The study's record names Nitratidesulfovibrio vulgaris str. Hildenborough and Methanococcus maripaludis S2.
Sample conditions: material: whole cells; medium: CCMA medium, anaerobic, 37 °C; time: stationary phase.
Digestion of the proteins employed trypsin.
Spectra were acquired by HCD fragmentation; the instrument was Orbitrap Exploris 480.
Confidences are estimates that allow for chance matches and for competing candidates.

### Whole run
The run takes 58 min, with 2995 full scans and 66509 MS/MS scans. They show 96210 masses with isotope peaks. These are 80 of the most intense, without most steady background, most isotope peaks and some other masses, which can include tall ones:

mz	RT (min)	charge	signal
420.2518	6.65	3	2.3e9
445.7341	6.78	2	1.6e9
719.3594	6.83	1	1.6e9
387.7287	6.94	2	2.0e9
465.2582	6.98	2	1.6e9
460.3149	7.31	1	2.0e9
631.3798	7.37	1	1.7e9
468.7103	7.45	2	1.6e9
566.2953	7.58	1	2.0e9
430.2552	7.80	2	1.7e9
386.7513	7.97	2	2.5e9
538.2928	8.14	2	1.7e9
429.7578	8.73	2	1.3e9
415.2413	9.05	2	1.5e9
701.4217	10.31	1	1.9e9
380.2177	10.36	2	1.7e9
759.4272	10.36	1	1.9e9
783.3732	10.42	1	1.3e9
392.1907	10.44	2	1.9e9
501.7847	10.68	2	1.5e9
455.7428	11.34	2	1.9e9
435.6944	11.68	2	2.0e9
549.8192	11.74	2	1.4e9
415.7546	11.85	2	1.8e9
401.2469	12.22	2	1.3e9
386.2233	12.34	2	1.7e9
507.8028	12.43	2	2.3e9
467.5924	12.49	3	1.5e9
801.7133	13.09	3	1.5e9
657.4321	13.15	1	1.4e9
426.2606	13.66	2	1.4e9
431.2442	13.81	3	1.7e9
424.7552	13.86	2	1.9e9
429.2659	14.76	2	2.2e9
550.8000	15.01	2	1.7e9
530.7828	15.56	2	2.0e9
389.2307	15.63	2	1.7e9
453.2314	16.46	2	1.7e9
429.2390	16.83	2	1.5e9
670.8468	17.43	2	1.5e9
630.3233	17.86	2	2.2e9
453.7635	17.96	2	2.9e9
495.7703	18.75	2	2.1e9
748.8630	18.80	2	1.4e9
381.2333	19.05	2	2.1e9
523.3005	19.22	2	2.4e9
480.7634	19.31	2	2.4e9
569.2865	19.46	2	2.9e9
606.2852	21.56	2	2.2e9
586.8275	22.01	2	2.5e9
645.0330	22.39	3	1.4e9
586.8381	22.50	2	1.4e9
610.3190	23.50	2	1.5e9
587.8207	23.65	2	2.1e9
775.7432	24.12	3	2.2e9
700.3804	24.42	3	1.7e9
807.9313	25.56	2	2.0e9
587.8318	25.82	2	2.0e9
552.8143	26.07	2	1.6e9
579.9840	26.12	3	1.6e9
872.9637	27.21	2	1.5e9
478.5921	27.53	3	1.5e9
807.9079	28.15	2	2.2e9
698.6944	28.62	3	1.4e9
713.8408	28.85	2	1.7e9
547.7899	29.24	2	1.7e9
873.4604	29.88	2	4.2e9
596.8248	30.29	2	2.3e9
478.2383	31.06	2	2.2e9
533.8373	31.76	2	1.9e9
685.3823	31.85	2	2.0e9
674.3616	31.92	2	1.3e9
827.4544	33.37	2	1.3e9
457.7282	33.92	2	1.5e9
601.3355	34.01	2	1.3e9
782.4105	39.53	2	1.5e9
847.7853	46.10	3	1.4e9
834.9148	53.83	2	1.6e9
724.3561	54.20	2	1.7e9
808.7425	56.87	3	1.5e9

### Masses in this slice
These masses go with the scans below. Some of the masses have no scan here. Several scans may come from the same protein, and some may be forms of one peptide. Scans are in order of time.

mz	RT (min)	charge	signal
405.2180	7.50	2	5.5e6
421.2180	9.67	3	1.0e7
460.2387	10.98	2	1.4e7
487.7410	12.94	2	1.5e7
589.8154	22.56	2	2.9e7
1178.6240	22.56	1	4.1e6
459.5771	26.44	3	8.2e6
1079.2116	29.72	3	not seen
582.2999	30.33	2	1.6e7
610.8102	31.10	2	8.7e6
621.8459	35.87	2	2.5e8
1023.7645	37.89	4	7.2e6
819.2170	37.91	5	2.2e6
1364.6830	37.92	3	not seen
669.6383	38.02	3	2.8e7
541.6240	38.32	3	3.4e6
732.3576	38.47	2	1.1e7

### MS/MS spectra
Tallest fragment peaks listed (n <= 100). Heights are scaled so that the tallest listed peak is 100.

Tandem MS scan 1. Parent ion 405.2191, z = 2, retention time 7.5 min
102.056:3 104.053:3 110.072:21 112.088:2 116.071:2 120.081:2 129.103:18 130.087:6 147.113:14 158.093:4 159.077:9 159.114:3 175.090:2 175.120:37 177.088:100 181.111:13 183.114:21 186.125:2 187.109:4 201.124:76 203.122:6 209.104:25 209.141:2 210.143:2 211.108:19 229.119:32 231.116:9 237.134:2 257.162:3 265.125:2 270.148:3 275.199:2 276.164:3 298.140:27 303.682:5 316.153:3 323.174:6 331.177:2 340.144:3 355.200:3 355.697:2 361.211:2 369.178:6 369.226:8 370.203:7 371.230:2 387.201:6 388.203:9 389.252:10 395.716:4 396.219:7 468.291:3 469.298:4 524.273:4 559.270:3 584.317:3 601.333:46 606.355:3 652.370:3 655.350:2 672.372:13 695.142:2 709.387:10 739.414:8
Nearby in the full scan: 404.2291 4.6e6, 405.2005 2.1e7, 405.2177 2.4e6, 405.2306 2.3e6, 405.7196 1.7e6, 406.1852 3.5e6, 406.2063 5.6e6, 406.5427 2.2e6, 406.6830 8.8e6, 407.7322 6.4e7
Annotated peaks:
175.120 y1+
389.252 y3+
601.333 y5+
672.372 y6+
209.104 b2+
158.093 y1-NH3+
655.350 y6-NH3+
181.111 a2+
110.072 immonium H
112.088 immonium R-NH3
Rank 1: HAPDTLR
Confidence: possible, 45%

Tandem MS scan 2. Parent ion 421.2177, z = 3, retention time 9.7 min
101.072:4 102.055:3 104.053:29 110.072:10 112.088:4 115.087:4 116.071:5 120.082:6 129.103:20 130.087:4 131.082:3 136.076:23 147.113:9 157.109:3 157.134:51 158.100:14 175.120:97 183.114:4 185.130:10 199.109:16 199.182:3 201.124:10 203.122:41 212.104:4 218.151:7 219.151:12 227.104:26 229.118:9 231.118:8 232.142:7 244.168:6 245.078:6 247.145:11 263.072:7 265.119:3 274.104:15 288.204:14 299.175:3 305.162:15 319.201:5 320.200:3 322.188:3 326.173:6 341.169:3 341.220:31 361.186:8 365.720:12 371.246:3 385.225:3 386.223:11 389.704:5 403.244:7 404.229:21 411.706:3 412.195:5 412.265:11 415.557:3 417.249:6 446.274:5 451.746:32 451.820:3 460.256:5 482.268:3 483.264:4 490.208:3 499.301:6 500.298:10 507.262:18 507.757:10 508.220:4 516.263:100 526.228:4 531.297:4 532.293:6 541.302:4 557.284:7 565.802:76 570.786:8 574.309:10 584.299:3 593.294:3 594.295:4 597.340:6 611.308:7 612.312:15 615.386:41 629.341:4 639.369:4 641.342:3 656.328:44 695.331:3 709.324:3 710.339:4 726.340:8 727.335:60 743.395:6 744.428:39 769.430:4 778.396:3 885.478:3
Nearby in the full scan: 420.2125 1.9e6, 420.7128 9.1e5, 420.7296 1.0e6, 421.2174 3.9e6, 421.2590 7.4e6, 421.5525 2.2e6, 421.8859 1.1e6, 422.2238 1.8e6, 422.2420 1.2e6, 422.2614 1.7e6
Annotated peaks:
175.120 y1+
446.274 y4+
365.720 y6++
451.746 y8++
516.263 y9++
565.802 y10++
231.118 b2+
157.109 y1-H2O+
507.262 y9-H2O++
507.757 y9-NH3++
557.284 y10-NH3++
203.122 a2+
101.072 immonium Q
102.055 immonium E
104.053 immonium M
112.088 immonium R-NH3
Rank 1: MVEGDRQSLAR
Confidence: probable, 85%

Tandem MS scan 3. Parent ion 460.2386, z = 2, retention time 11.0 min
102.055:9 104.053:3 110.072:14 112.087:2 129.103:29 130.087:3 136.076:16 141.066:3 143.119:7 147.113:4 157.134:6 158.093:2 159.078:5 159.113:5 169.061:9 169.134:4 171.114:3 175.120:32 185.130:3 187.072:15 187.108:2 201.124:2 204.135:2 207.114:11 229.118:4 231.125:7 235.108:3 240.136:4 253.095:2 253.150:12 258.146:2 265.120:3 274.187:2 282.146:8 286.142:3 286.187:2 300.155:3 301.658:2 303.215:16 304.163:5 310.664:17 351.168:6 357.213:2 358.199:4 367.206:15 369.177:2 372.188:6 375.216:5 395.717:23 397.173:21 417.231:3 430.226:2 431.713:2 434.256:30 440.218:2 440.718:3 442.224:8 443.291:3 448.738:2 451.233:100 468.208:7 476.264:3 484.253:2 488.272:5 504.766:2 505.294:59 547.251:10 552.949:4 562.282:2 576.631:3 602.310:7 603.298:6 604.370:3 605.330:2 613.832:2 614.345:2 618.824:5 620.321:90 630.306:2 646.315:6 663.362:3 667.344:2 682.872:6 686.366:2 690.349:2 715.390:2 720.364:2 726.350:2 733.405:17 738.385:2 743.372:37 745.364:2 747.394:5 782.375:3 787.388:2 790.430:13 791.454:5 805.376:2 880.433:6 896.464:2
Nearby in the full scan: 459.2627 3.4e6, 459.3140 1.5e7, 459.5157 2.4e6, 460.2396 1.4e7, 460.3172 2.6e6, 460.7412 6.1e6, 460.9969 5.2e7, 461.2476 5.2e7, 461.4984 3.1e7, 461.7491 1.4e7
Annotated peaks:
175.120 y1+
303.215 y2+
434.256 y3+
505.294 y4+
253.150 y4++
620.321 y5+
310.664 y5++
733.405 y6+
367.206 y6++
790.430 y7+
395.717 y7++
187.072 b2+
300.155 b3+
745.364 b7+
158.093 y1-NH3+
286.187 y2-NH3+
417.231 y3-NH3+
488.272 y4-NH3+
602.310 y5-H2O+
603.298 y5-NH3+
301.658 y5-H2O++
715.390 y6-H2O+
358.199 y6-H2O++
169.061 b2-H2O+
282.146 b3-H2O+
397.173 b4-H2O+
468.208 b5-H2O+
102.055 a1+
159.078 a2+
451.233 p-H2O++
143.119 GL-CO internal
171.114 GL internal
201.124 LD-CO internal
229.118 LD internal
286.142 GLD internal
104.053 immonium M
112.087 immonium R-NH3
Rank 1: EGLDAMKR
Confidence: confident, 99%
Probably mixed in: IAYEKLDKHPVNEER [z=4] - b2+ 185.130, y2+ 304.163, y4+ 547.251, b5+ 605.330, y5+ 646.315, y6+ 743.372, y7+ 880.433

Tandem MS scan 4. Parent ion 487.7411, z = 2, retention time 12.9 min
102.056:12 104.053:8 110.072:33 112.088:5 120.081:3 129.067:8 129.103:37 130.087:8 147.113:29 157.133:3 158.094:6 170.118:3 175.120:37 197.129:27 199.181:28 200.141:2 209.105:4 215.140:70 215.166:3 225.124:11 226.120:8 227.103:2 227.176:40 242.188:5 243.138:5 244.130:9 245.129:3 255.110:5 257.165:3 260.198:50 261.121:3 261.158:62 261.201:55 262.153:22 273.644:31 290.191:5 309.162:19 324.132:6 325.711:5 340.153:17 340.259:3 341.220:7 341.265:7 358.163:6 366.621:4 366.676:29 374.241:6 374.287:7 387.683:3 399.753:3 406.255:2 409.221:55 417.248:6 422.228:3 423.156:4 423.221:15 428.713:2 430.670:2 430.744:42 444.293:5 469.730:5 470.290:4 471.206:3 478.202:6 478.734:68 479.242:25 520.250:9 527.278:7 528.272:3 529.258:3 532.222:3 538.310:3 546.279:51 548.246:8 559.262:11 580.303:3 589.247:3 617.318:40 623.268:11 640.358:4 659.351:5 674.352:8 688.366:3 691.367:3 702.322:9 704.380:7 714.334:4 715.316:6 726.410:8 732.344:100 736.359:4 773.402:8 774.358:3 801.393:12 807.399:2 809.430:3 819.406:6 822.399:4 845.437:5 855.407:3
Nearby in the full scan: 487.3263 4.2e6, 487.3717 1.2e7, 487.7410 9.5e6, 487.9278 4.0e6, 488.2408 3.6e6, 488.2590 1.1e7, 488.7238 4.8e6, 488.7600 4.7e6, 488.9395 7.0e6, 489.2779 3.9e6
Annotated peaks:
175.120 y1+
262.153 y2+
409.221 y3+
546.279 y4+
273.644 y4++
617.318 y5+
309.162 y5++
732.344 y6+
366.676 y6++
845.437 y7+
423.221 y7++
243.138 b2+
358.163 b3+
158.094 y1-NH3+
245.129 y2-NH3+
528.272 y4-H2O+
529.258 y4-NH3+
714.334 y6-H2O+
715.316 y6-NH3+
225.124 b2-H2O+
340.153 b3-H2O+
548.246 b5-H2O+
102.056 a1+
215.140 a2+
478.734 p-H2O++
209.105 AH internal
324.132 DAH internal
110.072 immonium H
112.088 immonium R-NH3
120.081 immonium F
Rank 1: EIDAHFSR
Confidence: confident, 99%

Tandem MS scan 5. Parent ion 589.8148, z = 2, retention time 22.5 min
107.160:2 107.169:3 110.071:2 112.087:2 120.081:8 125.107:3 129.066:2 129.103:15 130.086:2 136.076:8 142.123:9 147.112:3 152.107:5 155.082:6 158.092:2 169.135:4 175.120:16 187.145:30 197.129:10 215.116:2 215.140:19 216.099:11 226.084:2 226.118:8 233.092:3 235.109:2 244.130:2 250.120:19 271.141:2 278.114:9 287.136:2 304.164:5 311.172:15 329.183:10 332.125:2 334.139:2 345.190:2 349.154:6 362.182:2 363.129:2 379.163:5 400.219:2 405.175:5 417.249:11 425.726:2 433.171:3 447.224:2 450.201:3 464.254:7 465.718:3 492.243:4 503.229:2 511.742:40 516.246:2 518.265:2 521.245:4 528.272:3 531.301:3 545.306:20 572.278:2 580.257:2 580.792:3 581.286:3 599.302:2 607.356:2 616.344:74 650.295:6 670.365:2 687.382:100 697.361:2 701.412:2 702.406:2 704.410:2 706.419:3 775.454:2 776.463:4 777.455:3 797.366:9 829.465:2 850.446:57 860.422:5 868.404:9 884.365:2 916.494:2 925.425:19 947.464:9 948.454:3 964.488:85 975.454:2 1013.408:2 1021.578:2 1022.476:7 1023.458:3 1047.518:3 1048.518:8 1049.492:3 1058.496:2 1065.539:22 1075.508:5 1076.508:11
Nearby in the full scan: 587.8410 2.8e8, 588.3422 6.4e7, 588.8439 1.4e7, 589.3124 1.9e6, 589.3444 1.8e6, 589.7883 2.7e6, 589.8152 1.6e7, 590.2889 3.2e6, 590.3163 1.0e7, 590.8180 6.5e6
Annotated peaks:
175.120 y1+
304.164 y2+
417.249 y3+
545.306 y4+
616.344 y5+
687.382 y6+
850.446 y7+
425.726 y7++
964.488 y8+
1065.539 y9+
215.140 b2+
329.183 b3+
492.243 b4+
158.092 y1-NH3+
287.136 y2-NH3+
400.219 y3-NH3+
947.464 y8-NH3+
1047.518 y9-H2O+
1048.518 y9-NH3+
197.129 b2-H2O+
311.172 b3-H2O+
187.145 a2+
464.254 a4+
216.099 TN internal
235.109 YA internal
250.120 NY-CO internal
271.141 AAQ internal
278.114 NY internal
349.154 NYA internal
379.163 TNY internal
450.201 TNYA internal
112.087 immonium R-NH3
136.076 immonium Y
Rank 1: LTNYAAQLER
Confidence: confident, 99%
Probably mixed in: GVPGAFEQSMR [z=2] - y5+ 650.295, y6+ 797.366, y7+ 868.404, y8+ 925.425, y9+ 1022.476

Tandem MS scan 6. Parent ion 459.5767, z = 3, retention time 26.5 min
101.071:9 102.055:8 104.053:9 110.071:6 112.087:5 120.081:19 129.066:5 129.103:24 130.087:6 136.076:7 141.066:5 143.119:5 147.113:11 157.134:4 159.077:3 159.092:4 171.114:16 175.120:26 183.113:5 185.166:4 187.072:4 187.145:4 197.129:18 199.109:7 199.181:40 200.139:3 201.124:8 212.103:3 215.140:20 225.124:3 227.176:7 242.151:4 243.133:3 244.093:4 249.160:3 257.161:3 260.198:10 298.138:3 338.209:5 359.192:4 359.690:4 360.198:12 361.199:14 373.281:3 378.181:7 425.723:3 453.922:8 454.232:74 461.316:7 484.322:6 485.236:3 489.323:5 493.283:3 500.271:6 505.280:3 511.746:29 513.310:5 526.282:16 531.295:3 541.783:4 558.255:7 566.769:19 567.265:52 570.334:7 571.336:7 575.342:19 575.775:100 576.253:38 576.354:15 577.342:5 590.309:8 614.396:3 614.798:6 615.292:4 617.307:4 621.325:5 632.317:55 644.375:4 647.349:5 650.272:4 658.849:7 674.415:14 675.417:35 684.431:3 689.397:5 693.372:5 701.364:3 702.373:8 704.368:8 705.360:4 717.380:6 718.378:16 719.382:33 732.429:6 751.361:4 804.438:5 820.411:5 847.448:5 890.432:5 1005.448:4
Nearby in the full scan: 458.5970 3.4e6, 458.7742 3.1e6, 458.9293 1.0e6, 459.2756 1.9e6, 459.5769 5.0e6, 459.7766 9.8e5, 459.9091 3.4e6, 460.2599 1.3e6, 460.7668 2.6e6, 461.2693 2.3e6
Annotated peaks:
175.120 y1+
361.199 y5++
425.723 y6++
454.232 y7++
511.746 y8++
575.775 y9++
632.317 y10++
227.176 b2+
500.271 y3-NH3+
647.349 y4-NH3+
704.368 y5-NH3+
890.432 y7-NH3+
566.769 y9-H2O++
567.265 y9-NH3++
338.209 b3-NH3+
199.181 a2+
159.077 GE-CO internal
187.072 GE internal
242.151 LQ internal
244.093 QD internal
101.071 immonium Q
102.055 immonium E
112.087 immonium R-NH3
120.081 immonium F
159.092 immonium W
Rank 1: LLQDGEGFWRR
Confidence: confident, 99%

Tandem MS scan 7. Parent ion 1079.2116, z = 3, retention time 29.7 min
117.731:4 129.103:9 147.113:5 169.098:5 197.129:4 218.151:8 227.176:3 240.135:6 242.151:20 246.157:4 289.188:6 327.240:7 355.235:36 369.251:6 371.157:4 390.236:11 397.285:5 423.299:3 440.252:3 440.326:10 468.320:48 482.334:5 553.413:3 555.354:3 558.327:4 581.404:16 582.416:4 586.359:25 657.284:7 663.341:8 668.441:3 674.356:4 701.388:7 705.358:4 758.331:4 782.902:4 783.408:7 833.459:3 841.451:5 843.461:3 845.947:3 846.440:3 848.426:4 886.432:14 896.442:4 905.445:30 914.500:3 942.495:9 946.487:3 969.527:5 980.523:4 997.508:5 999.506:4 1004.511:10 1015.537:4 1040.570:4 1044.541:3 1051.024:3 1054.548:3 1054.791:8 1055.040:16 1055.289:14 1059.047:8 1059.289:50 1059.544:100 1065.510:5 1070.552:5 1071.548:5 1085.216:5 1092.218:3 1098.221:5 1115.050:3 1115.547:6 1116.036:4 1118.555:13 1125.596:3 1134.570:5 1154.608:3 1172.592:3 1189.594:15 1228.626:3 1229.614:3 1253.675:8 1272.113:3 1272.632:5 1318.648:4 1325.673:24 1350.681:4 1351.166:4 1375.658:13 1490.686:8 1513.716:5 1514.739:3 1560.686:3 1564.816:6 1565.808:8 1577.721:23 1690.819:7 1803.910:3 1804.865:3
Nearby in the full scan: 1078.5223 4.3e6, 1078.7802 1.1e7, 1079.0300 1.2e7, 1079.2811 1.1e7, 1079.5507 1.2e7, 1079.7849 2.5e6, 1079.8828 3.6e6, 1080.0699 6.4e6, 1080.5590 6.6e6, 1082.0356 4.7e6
Annotated peaks:
246.157 y2+
674.356 y6+
886.432 y8+
999.506 y9+
1070.552 y10+
1228.626 y12+
1325.673 y13+
663.341 y13++
1564.816 y16+
782.902 y16++
1318.648 y28++
701.388 b7+
843.461 b9+
914.500 b10+
1015.537 b11+
783.408 y16++ 13C
1071.548 y10+ 13C
1565.808 y16+ 13C
Rank 1: VLATQSTAAATPSADSAQPAAPGTALPDALEDAR
Confidence: probable, 90%
Probably mixed in: AAVILISDGEANVGM[Oxidation]DPVTAAK [z=2] - y1+ 147.113, y2+ 218.151, b3+ 242.151, y3+ 289.188, b4+ 355.235, y4+ 390.236, b5+ 468.320, b6+ 581.404, y6+ 586.359, b7+ 668.441, y8+ 848.426, y9+ 905.445, b10+ 969.527, y10+ 1004.511, b11+ 1040.570, y11+ 1118.555, b12+ 1154.608, y12+ 1189.594, b13+ 1253.675, y14+ 1375.658, y15+ 1490.686, y16+ 1577.721

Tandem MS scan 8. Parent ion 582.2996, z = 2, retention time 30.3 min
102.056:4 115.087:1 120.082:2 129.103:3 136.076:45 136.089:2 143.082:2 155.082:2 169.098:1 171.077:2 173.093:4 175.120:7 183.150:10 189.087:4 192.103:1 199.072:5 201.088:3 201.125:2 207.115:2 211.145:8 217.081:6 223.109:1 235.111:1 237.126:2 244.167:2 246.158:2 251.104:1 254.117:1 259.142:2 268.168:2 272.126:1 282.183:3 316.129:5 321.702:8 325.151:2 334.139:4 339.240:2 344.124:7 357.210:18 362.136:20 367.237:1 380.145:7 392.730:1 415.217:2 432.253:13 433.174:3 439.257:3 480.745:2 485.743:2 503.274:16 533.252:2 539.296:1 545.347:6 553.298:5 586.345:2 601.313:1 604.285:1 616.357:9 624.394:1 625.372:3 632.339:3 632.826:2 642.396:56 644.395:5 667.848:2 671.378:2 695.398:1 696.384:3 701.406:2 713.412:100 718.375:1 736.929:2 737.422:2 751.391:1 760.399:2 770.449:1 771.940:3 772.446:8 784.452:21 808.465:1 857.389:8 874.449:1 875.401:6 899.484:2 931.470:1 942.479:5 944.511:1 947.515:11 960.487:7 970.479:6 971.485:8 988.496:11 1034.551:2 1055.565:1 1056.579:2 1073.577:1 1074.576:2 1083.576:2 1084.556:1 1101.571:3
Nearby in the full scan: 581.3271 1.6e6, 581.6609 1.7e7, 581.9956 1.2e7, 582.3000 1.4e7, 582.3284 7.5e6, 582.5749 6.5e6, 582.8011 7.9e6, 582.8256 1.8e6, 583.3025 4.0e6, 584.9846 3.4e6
Annotated peaks:
175.120 y1+
246.158 y2+
503.274 y4+
616.357 y5+
713.412 y6+
357.210 y6++
784.452 y7+
392.730 y7++
947.515 y8+
1034.551 y9+
217.081 b2+
380.145 b3+
415.217 y3-NH3+
696.384 y6-NH3+
199.072 b2-H2O+
362.136 b3-H2O+
433.174 b4-H2O+
102.056 a1+
189.087 a2+
169.098 AP internal
183.150 PL-CO internal
207.115 YA-CO internal
211.145 PL internal
223.109 SY-CO internal
235.111 YA internal
251.104 SY internal
282.183 APL internal
539.296 PLAWA internal
136.076 immonium Y
Rank 1: ESYAPLAWAR
Confidence: confident, 99%
Probably mixed in: EAAAFRDNLIPLGVTR [z=3] - b2+ 201.088, b3+ 272.126, y5+ 545.347, y6+ 642.396, b8+ 875.401, b9+ 988.496, b10+ 1101.571

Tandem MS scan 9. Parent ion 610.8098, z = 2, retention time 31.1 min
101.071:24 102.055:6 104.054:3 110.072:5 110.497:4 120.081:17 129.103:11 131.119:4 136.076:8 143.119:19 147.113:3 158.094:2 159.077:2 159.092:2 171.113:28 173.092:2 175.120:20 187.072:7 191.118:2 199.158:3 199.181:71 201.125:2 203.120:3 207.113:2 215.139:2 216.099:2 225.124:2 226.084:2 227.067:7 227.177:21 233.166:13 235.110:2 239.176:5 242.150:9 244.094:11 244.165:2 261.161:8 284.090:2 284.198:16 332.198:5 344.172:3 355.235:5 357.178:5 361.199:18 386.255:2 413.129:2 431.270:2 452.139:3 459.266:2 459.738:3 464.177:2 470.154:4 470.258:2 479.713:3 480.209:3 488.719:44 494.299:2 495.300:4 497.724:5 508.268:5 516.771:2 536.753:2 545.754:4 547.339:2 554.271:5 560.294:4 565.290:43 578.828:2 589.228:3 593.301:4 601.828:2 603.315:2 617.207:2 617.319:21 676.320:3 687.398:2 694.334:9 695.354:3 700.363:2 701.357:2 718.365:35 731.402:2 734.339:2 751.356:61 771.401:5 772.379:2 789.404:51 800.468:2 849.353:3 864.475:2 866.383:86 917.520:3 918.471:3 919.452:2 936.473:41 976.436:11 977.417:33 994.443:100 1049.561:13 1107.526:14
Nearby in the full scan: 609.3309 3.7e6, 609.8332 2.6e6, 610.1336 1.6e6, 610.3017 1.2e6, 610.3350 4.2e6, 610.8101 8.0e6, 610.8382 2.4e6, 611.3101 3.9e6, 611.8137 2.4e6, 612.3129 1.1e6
Relative to scan 6, this peptide measures about 156.10 Da lighter. Recurring here: that scan's b2+ and y1+. Shifted by that mass, divided by the ion's charge: that scan's y9++ to 497.724 (y8++ here), y10++ to 554.271 (y9++ here).
Annotated peaks:
175.120 y1+
361.199 y2+
508.268 y3+
565.290 y4+
694.334 y5+
751.356 y6+
866.383 y7+
994.443 y8+
497.724 y8++
1107.526 y9+
554.271 y9++
227.177 b2+
355.235 b3+
158.094 y1-NH3+
344.172 y2-NH3+
676.320 y5-H2O+
849.353 y7-NH3+
976.436 y8-H2O+
977.417 y8-NH3+
488.719 y8-H2O++
545.754 y9-NH3++
199.181 a2+
159.077 GE-CO internal
187.072 GE internal
216.099 QD-CO internal
242.150 LQ internal
244.094 QD internal
357.178 LQD internal
101.071 immonium Q
102.055 immonium E
120.081 immonium F
159.092 immonium W
Rank 1: LLQDGEGFWR
Confidence: confident, 99%
Probably mixed in: AVLFATGAQWR [z=2] - b2+ 171.113, b3+ 284.198, b4+ 431.270, y4+ 560.294, y5+ 617.319, y6+ 718.365, y7+ 789.404, y8+ 936.473, y9+ 1049.561

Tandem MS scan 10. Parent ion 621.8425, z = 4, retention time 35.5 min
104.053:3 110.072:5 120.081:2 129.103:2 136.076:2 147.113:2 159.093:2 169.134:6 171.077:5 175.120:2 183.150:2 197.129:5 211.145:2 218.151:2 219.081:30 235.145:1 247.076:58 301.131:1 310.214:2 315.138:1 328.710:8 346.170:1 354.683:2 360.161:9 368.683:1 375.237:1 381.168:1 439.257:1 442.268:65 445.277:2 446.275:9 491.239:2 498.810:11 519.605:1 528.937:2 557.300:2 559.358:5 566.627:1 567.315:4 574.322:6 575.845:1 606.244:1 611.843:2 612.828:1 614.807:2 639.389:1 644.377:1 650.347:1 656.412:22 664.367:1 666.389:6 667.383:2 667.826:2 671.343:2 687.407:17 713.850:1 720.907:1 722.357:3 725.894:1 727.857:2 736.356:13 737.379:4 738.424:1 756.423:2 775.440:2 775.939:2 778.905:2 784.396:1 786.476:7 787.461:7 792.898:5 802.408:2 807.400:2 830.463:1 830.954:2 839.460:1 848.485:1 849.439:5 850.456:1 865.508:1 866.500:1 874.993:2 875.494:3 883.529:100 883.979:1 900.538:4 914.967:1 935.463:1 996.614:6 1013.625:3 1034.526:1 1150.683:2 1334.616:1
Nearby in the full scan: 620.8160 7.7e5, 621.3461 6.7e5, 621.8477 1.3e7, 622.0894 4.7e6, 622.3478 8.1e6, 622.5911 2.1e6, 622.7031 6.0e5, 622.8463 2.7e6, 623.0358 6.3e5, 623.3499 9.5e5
Annotated peaks:
175.120 y1+
375.237 y3+
446.275 y4+
559.358 y5+
656.412 y6+
328.710 y6++
787.461 y7+
900.538 y8+
1013.625 y9+
1150.683 y10+
575.845 y10++
644.377 y11++
775.440 y13++
839.460 y14++
874.993 y15++
381.168 b3+
736.356 b7+
368.683 b7++
807.400 b8+
935.463 b9+
1034.526 b10+
667.826 b12++
491.239 b13+++
792.898 b14++
528.937 b14+++
849.439 b15++
566.627 b15+++
914.967 b16++
639.389 y6-NH3+
498.810 y9-NH3++
830.463 y14-H2O++
830.954 y14-NH3++
606.244 b6-NH3+
784.396 b14-NH3++
104.053 immonium M
110.072 immonium H
136.076 immonium Y
159.093 immonium W
775.939 y13++ 13C
875.494 y15++ 13C
Rank 1: WGHGNALAQVYHHIIMPLATVR
Confidence: probable, 90%
Probably mixed in: DMLPVLEQVAK [z=2] - y1+ 147.113, y2+ 218.151, b2+ 247.076, b3+ 360.161, y4+ 445.277, y5+ 574.322, y6+ 687.407, y7+ 786.476, y8+ 883.529, y9+ 996.614

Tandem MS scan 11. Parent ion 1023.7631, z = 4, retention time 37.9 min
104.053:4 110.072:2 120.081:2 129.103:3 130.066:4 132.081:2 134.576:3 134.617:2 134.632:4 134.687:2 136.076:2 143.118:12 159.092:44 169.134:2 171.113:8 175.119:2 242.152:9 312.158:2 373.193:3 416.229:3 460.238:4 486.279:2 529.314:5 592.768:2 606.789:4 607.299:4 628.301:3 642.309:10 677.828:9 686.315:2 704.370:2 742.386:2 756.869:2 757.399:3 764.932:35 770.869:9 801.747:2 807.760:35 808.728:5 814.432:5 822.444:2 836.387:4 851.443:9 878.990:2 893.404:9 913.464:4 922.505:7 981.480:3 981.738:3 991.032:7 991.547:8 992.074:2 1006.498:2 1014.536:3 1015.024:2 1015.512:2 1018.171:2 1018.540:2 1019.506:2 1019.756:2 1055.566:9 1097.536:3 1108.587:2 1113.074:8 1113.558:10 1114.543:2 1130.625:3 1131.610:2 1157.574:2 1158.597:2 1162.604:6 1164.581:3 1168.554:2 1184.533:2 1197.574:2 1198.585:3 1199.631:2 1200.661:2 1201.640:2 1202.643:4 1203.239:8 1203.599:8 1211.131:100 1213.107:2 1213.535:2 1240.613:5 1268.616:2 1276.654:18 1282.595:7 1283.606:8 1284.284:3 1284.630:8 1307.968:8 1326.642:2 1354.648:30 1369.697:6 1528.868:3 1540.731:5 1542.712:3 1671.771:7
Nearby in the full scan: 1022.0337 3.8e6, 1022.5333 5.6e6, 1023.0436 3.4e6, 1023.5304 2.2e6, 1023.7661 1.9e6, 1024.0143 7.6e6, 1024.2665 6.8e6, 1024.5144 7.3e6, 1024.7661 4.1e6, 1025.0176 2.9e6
Annotated peaks:
175.119 y1+
416.229 y4+
529.314 y5+
1130.625 y10+
1528.868 y13+
764.932 y13++
822.444 y14++
878.990 y15++
922.505 y16++
991.032 y17++
1055.566 y18++
1113.074 y19++
742.386 y19+++
1162.604 y20++
1211.131 y21++
807.760 y21+++
1276.654 y22++
851.443 y22+++
1369.697 y23++
913.464 y23+++
1164.581 y31+++
1240.613 y33+++
1284.284 y34+++
1307.968 y35+++
171.113 b2+
242.152 b3+
373.193 b4+
486.279 b5+
814.432 b8+
1097.536 b11+
606.789 b12++
1283.606 b13+
642.309 b13++
1354.648 b14+
677.828 b14++
1540.731 b15+
770.869 b15++
1671.771 b16+
836.387 b16++
1282.595 b24++
143.118 a2+
1019.506 p-NH3++++
312.158 PVD internal
104.053 immonium M
110.072 immonium H
136.076 immonium Y
159.092 immonium W
1019.756 p-NH3++++ 13C
Rank 1: AVAMLDGRPADDAAWMPVDEHSLDIREPYLVELPSGR
Confidence: confident, 99%

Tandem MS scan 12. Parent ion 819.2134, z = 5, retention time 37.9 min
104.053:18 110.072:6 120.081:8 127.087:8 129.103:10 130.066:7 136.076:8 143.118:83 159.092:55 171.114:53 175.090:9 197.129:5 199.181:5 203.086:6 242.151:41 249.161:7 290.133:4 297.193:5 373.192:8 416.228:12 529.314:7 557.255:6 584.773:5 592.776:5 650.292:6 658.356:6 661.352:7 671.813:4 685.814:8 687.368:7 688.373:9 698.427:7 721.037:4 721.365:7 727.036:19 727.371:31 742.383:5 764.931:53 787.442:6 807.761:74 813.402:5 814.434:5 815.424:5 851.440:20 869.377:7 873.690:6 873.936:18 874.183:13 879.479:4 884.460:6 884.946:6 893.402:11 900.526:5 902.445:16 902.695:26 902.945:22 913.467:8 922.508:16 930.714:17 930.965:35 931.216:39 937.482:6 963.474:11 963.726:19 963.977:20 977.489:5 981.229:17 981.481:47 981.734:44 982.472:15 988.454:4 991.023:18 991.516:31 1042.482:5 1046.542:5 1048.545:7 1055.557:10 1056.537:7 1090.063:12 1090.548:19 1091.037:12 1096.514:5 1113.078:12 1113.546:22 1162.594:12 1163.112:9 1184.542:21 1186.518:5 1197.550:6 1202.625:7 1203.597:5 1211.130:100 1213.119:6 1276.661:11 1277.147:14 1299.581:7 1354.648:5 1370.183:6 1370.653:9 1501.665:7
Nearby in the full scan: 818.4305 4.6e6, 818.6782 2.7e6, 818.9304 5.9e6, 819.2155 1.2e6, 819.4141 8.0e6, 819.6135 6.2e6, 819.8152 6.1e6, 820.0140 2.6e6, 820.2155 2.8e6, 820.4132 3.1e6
The same neutral mass as scan 11, at another charge and at about the same time. Shared peaks include that scan's y19++, y19+++, y20++, y21++, y21+++, y22++, y22+++ and y23+++.
Annotated peaks:
416.228 y4+
529.314 y5+
658.356 y6+
764.931 y13++
922.508 y16++
991.023 y17++
1055.557 y18++
1113.078 y19++
742.383 y19+++
1162.594 y20++
1211.130 y21++
807.761 y21+++
1276.661 y22++
851.440 y22+++
913.467 y23+++
171.114 b2+
242.151 b3+
373.192 b4+
814.434 b8+
1354.648 b14+
1046.542 y18-H2O++
1202.625 y21-NH3++
143.118 a2+
175.090 AM-CO internal
197.129 PV internal
203.086 AM internal
104.053 immonium M
110.072 immonium H
136.076 immonium Y
159.092 immonium W
991.516 y17++ 13C
Rank 1: AVAMLDGRPADDAAWMPVDEHSLDIREPYLVELPSGR
Confidence: probable, 90%

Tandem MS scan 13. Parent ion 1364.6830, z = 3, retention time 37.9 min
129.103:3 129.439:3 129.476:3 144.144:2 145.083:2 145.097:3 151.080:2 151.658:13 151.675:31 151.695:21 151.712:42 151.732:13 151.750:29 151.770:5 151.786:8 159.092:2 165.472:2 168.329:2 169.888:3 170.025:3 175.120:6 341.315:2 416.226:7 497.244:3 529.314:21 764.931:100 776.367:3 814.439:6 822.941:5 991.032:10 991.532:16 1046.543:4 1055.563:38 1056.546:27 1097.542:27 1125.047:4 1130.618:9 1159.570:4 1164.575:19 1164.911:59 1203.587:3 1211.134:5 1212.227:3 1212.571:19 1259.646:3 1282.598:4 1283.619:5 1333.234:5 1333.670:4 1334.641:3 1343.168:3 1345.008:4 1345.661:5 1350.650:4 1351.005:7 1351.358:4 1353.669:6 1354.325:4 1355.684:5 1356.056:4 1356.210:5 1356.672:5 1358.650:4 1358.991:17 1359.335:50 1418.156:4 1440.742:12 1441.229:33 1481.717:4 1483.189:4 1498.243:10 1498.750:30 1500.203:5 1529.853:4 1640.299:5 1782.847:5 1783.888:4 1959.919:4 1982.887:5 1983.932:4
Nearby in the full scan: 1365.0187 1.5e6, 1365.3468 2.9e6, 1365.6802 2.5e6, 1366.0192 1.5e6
Same neutral mass as scan 12, at another charge and at about the same time. Shared peaks include scan 12's b8+, y4+, y5+, y13++, y17++, y18++ and y21++.
Annotated peaks:
175.120 y1+
416.226 y4+
529.314 y5+
1130.618 y10+
1259.646 y11+
764.931 y13++
991.032 y17++
1055.563 y18++
1211.134 y21++
1440.742 y25++
1498.243 y26++
814.439 b8+
1097.542 b11+
1212.571 b12+
1283.619 b13+
1982.887 b19+
1282.598 b24++
1481.717 b27++
1046.543 y18-H2O++
1358.650 p-H2O+++
1358.991 p-NH3+++
159.092 immonium W
991.532 y17++ 13C
1359.335 p-NH3+++ 13C
1498.750 y26++ 13C
Rank 1: AVAMLDGRPADDAAWMPVDEHSLDIREPYLVELPSGR
Confidence: probable, 90%

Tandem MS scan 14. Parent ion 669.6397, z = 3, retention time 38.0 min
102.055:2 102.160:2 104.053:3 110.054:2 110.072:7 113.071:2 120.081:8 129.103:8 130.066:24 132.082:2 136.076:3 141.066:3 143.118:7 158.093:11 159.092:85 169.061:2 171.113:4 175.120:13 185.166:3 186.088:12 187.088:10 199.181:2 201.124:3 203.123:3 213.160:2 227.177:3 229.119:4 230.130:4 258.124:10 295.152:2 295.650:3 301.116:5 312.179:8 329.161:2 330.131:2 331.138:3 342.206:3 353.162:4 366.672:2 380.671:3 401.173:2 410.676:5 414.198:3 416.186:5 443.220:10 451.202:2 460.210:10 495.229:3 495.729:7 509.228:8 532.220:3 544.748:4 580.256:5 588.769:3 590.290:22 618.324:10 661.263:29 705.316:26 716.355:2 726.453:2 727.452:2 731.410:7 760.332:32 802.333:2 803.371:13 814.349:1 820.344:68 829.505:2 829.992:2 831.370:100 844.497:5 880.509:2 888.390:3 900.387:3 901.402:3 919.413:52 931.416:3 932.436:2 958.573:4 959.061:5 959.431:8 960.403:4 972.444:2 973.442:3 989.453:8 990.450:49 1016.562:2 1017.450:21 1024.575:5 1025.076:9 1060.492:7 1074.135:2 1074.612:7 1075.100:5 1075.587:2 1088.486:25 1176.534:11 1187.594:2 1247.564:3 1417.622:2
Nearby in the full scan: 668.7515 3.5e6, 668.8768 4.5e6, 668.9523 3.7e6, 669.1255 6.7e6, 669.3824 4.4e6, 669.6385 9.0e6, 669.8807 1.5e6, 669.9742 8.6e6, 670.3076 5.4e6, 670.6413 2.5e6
Annotated peaks:
175.120 y1+
312.179 y2+
443.220 y3+
590.290 y4+
295.650 y4++
705.316 y5+
353.162 y5++
820.344 y6+
410.676 y6++
919.413 y7+
460.210 y7++
990.450 y8+
495.729 y8++
1176.534 y9+
588.769 y9++
1247.564 y10+
532.220 b4+
661.263 b5+
331.138 b5++
760.332 b6+
380.671 b6++
831.370 b7+
416.186 b7++
1017.450 b8+
509.228 b8++
1088.486 b9+
544.748 b9++
1417.622 b12+
158.093 y1-NH3+
295.152 y2-NH3+
802.333 y6-H2O+
901.402 y7-H2O+
451.202 y7-H2O++
972.444 y8-H2O+
580.256 y9-NH3++
814.349 b7-NH3+
803.371 a7+
989.453 a8+
1060.492 a9+
143.118 VA-CO internal
171.113 VA internal
201.124 EV-CO internal
229.119 EV internal
230.130 AW-CO internal
258.124 AW internal
329.161 AWA internal
330.131 VDD internal
102.055 immonium E
104.053 immonium M
110.072 immonium H
120.081 immonium F
159.092 immonium W
Rank 1: DREMEVAWAVDDFMHR
Confidence: confident, 99%
Probably mixed in: NADLIVMGTTGKTGLDKLLLGSVAER [z=4] - b2+ 186.088, b3+ 301.116, b4+ 414.198, y6+ 618.324, y7+ 731.410, y8+ 844.497

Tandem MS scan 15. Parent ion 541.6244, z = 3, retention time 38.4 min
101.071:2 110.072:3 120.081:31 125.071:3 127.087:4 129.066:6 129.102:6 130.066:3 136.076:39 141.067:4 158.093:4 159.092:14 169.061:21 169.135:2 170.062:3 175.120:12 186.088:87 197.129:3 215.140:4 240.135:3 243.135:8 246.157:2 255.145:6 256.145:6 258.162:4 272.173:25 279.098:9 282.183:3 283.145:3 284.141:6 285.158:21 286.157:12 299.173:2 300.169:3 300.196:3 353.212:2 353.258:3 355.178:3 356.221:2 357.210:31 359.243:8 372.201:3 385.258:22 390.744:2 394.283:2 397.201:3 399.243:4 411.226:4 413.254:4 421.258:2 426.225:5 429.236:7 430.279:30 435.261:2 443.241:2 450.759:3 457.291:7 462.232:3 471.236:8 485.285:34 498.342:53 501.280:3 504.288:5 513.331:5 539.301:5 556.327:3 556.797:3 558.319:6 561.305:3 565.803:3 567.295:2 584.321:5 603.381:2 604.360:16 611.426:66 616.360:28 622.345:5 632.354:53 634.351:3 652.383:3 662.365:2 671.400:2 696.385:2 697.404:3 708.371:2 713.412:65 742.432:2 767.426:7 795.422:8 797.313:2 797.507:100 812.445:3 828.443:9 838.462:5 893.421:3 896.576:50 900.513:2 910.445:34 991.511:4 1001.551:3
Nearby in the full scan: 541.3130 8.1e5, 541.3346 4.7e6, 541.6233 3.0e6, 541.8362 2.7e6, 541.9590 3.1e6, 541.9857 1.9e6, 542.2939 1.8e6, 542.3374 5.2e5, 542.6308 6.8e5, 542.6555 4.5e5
Annotated peaks:
175.120 y1+
359.243 y3+
430.279 y4+
616.360 y5+
713.412 y6+
357.210 y6++
828.443 y7+
991.511 y8+
372.201 b4+
485.285 b5+
632.354 b6+
795.422 b7+
910.445 b8+
158.093 y1-NH3+
413.254 y4-NH3+
300.169 y5-NH3++
696.385 y6-NH3+
355.178 b4-NH3+
893.421 b8-NH3+
457.291 a5+
604.360 a6+
767.426 a7+
539.301 PWAAL internal
120.081 immonium F
136.076 immonium Y
159.092 immonium W
Rank 1: RGASLFYDPWAALR
Confidence: confident, 99%
Probably mixed in: GQVWLLLPR [z=2] - b2+ 186.088, y2+ 272.173, b3+ 285.158, y3+ 385.258, b4+ 471.236, y4+ 498.342, b5+ 584.321, y5+ 611.426, b6+ 697.404, y6+ 797.507, y7+ 896.576

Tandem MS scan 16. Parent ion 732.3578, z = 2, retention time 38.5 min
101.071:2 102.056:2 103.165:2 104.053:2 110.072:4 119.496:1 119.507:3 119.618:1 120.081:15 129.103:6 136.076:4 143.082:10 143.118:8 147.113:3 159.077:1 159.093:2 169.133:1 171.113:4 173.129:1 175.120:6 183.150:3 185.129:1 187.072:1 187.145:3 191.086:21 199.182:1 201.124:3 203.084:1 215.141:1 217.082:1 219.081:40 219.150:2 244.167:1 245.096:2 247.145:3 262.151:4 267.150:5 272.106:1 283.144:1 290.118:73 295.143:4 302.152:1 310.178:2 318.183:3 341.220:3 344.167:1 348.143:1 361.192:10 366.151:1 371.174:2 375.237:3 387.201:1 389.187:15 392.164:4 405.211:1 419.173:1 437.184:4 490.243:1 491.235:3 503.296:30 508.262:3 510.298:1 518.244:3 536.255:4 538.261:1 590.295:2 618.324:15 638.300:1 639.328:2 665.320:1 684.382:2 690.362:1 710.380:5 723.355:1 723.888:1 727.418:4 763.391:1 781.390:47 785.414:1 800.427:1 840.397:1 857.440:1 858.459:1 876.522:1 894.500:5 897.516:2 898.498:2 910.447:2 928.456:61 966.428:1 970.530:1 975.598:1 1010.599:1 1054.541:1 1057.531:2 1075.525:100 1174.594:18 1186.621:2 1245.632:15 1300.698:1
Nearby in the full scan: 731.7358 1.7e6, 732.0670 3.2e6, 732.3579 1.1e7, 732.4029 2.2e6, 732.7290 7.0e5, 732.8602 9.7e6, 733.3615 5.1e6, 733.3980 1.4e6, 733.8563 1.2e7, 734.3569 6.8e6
Annotated peaks:
175.120 y1+
262.151 y2+
375.237 y3+
503.296 y5+
618.324 y6+
781.390 y7+
928.456 y8+
1075.525 y9+
538.261 y9++
1174.594 y10+
1245.632 y11+
219.081 b2+
290.118 b3+
389.187 b4+
536.255 b5+
910.447 y8-H2O+
272.106 b3-H2O+
371.174 b4-H2O+
518.244 b5-H2O+
665.320 b6-H2O+
191.086 a2+
361.192 a4+
508.262 a5+
723.355 p-H2O++
143.118 AV-CO internal
171.113 AV internal
173.129 LS-CO internal
185.129 AL internal
201.124 LS internal
203.084 MA internal
219.150 VF-CO internal
247.145 VF internal
267.150 FF-CO internal
295.143 FF internal
302.152 MAV internal
318.183 AVF internal
104.053 immonium M
120.081 immonium F
136.076 immonium Y
Rank 1: SMAVFFYDGALSR
Confidence: confident, 99%

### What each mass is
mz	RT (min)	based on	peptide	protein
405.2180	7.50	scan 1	HAPDTLR (only a guess)	Glycoside hydrolase family 57 N-terminal domain-containing protein (Q728Y0), if the peptide is right
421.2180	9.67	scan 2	MVEGDRQSLAR	Glycoside hydrolase family 57 N-terminal domain-containing protein (Q728Y0)
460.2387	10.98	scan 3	EGLDAMKR	Glycoside hydrolase family 57 N-terminal domain-containing protein (Q728Y0)
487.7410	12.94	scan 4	EIDAHFSR	Glycoside hydrolase family 57 N-terminal domain-containing protein (Q728Y0)
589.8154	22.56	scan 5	LTNYAAQLER	Glycoside hydrolase family 57 N-terminal domain-containing protein (Q728Y0)
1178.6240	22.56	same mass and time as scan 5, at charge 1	LTNYAAQLER	Glycoside hydrolase family 57 N-terminal domain-containing protein (Q728Y0)
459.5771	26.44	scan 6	LLQDGEGFWRR	Glycoside hydrolase family 57 N-terminal domain-containing protein (Q728Y0)
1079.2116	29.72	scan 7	VLATQSTAAATPSADSAQPAAPGTALPDALEDAR	Glycoside hydrolase family 57 N-terminal domain-containing protein (Q728Y0)
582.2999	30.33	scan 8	ESYAPLAWAR	Glycoside hydrolase family 57 N-terminal domain-containing protein (Q728Y0)
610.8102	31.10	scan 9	LLQDGEGFWR	Glycoside hydrolase family 57 N-terminal domain-containing protein (Q728Y0)
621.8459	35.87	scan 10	WGHGNALAQVYHHIIMPLATVR	Glycoside hydrolase family 57 N-terminal domain-containing protein (Q728Y0)
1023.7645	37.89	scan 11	AVAMLDGRPADDAAWMPVDEHSLDIREPYLVELPSGR	Glycoside hydrolase family 57 N-terminal domain-containing protein (Q728Y0)
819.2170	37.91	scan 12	AVAMLDGRPADDAAWMPVDEHSLDIREPYLVELPSGR	Glycoside hydrolase family 57 N-terminal domain-containing protein (Q728Y0)
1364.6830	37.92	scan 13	AVAMLDGRPADDAAWMPVDEHSLDIREPYLVELPSGR	Glycoside hydrolase family 57 N-terminal domain-containing protein (Q728Y0)
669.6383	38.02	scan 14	DREMEVAWAVDDFMHR	Glycoside hydrolase family 57 N-terminal domain-containing protein (Q728Y0)
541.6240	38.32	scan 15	RGASLFYDPWAALR	Glycoside hydrolase family 57 N-terminal domain-containing protein (Q728Y0)
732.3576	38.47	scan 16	SMAVFFYDGALSR	Glycoside hydrolase family 57 N-terminal domain-containing protein (Q728Y0)

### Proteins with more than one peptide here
- Scans 2, 3, 4, 5, 6, 7, 8, 9, 10, 11, 12, 13, 14, 15 and 16: 13 peptides of Glycoside hydrolase family 57 N-terminal domain-containing protein (DVU_2472, Q728Y0, Nitratidesulfovibrio vulgaris). These scans cover residues 43-52, 93-141, 181-230, 237-247, 293-302, 350-379 and 384-417 of its 779 residues. Scan 1 may belong here too.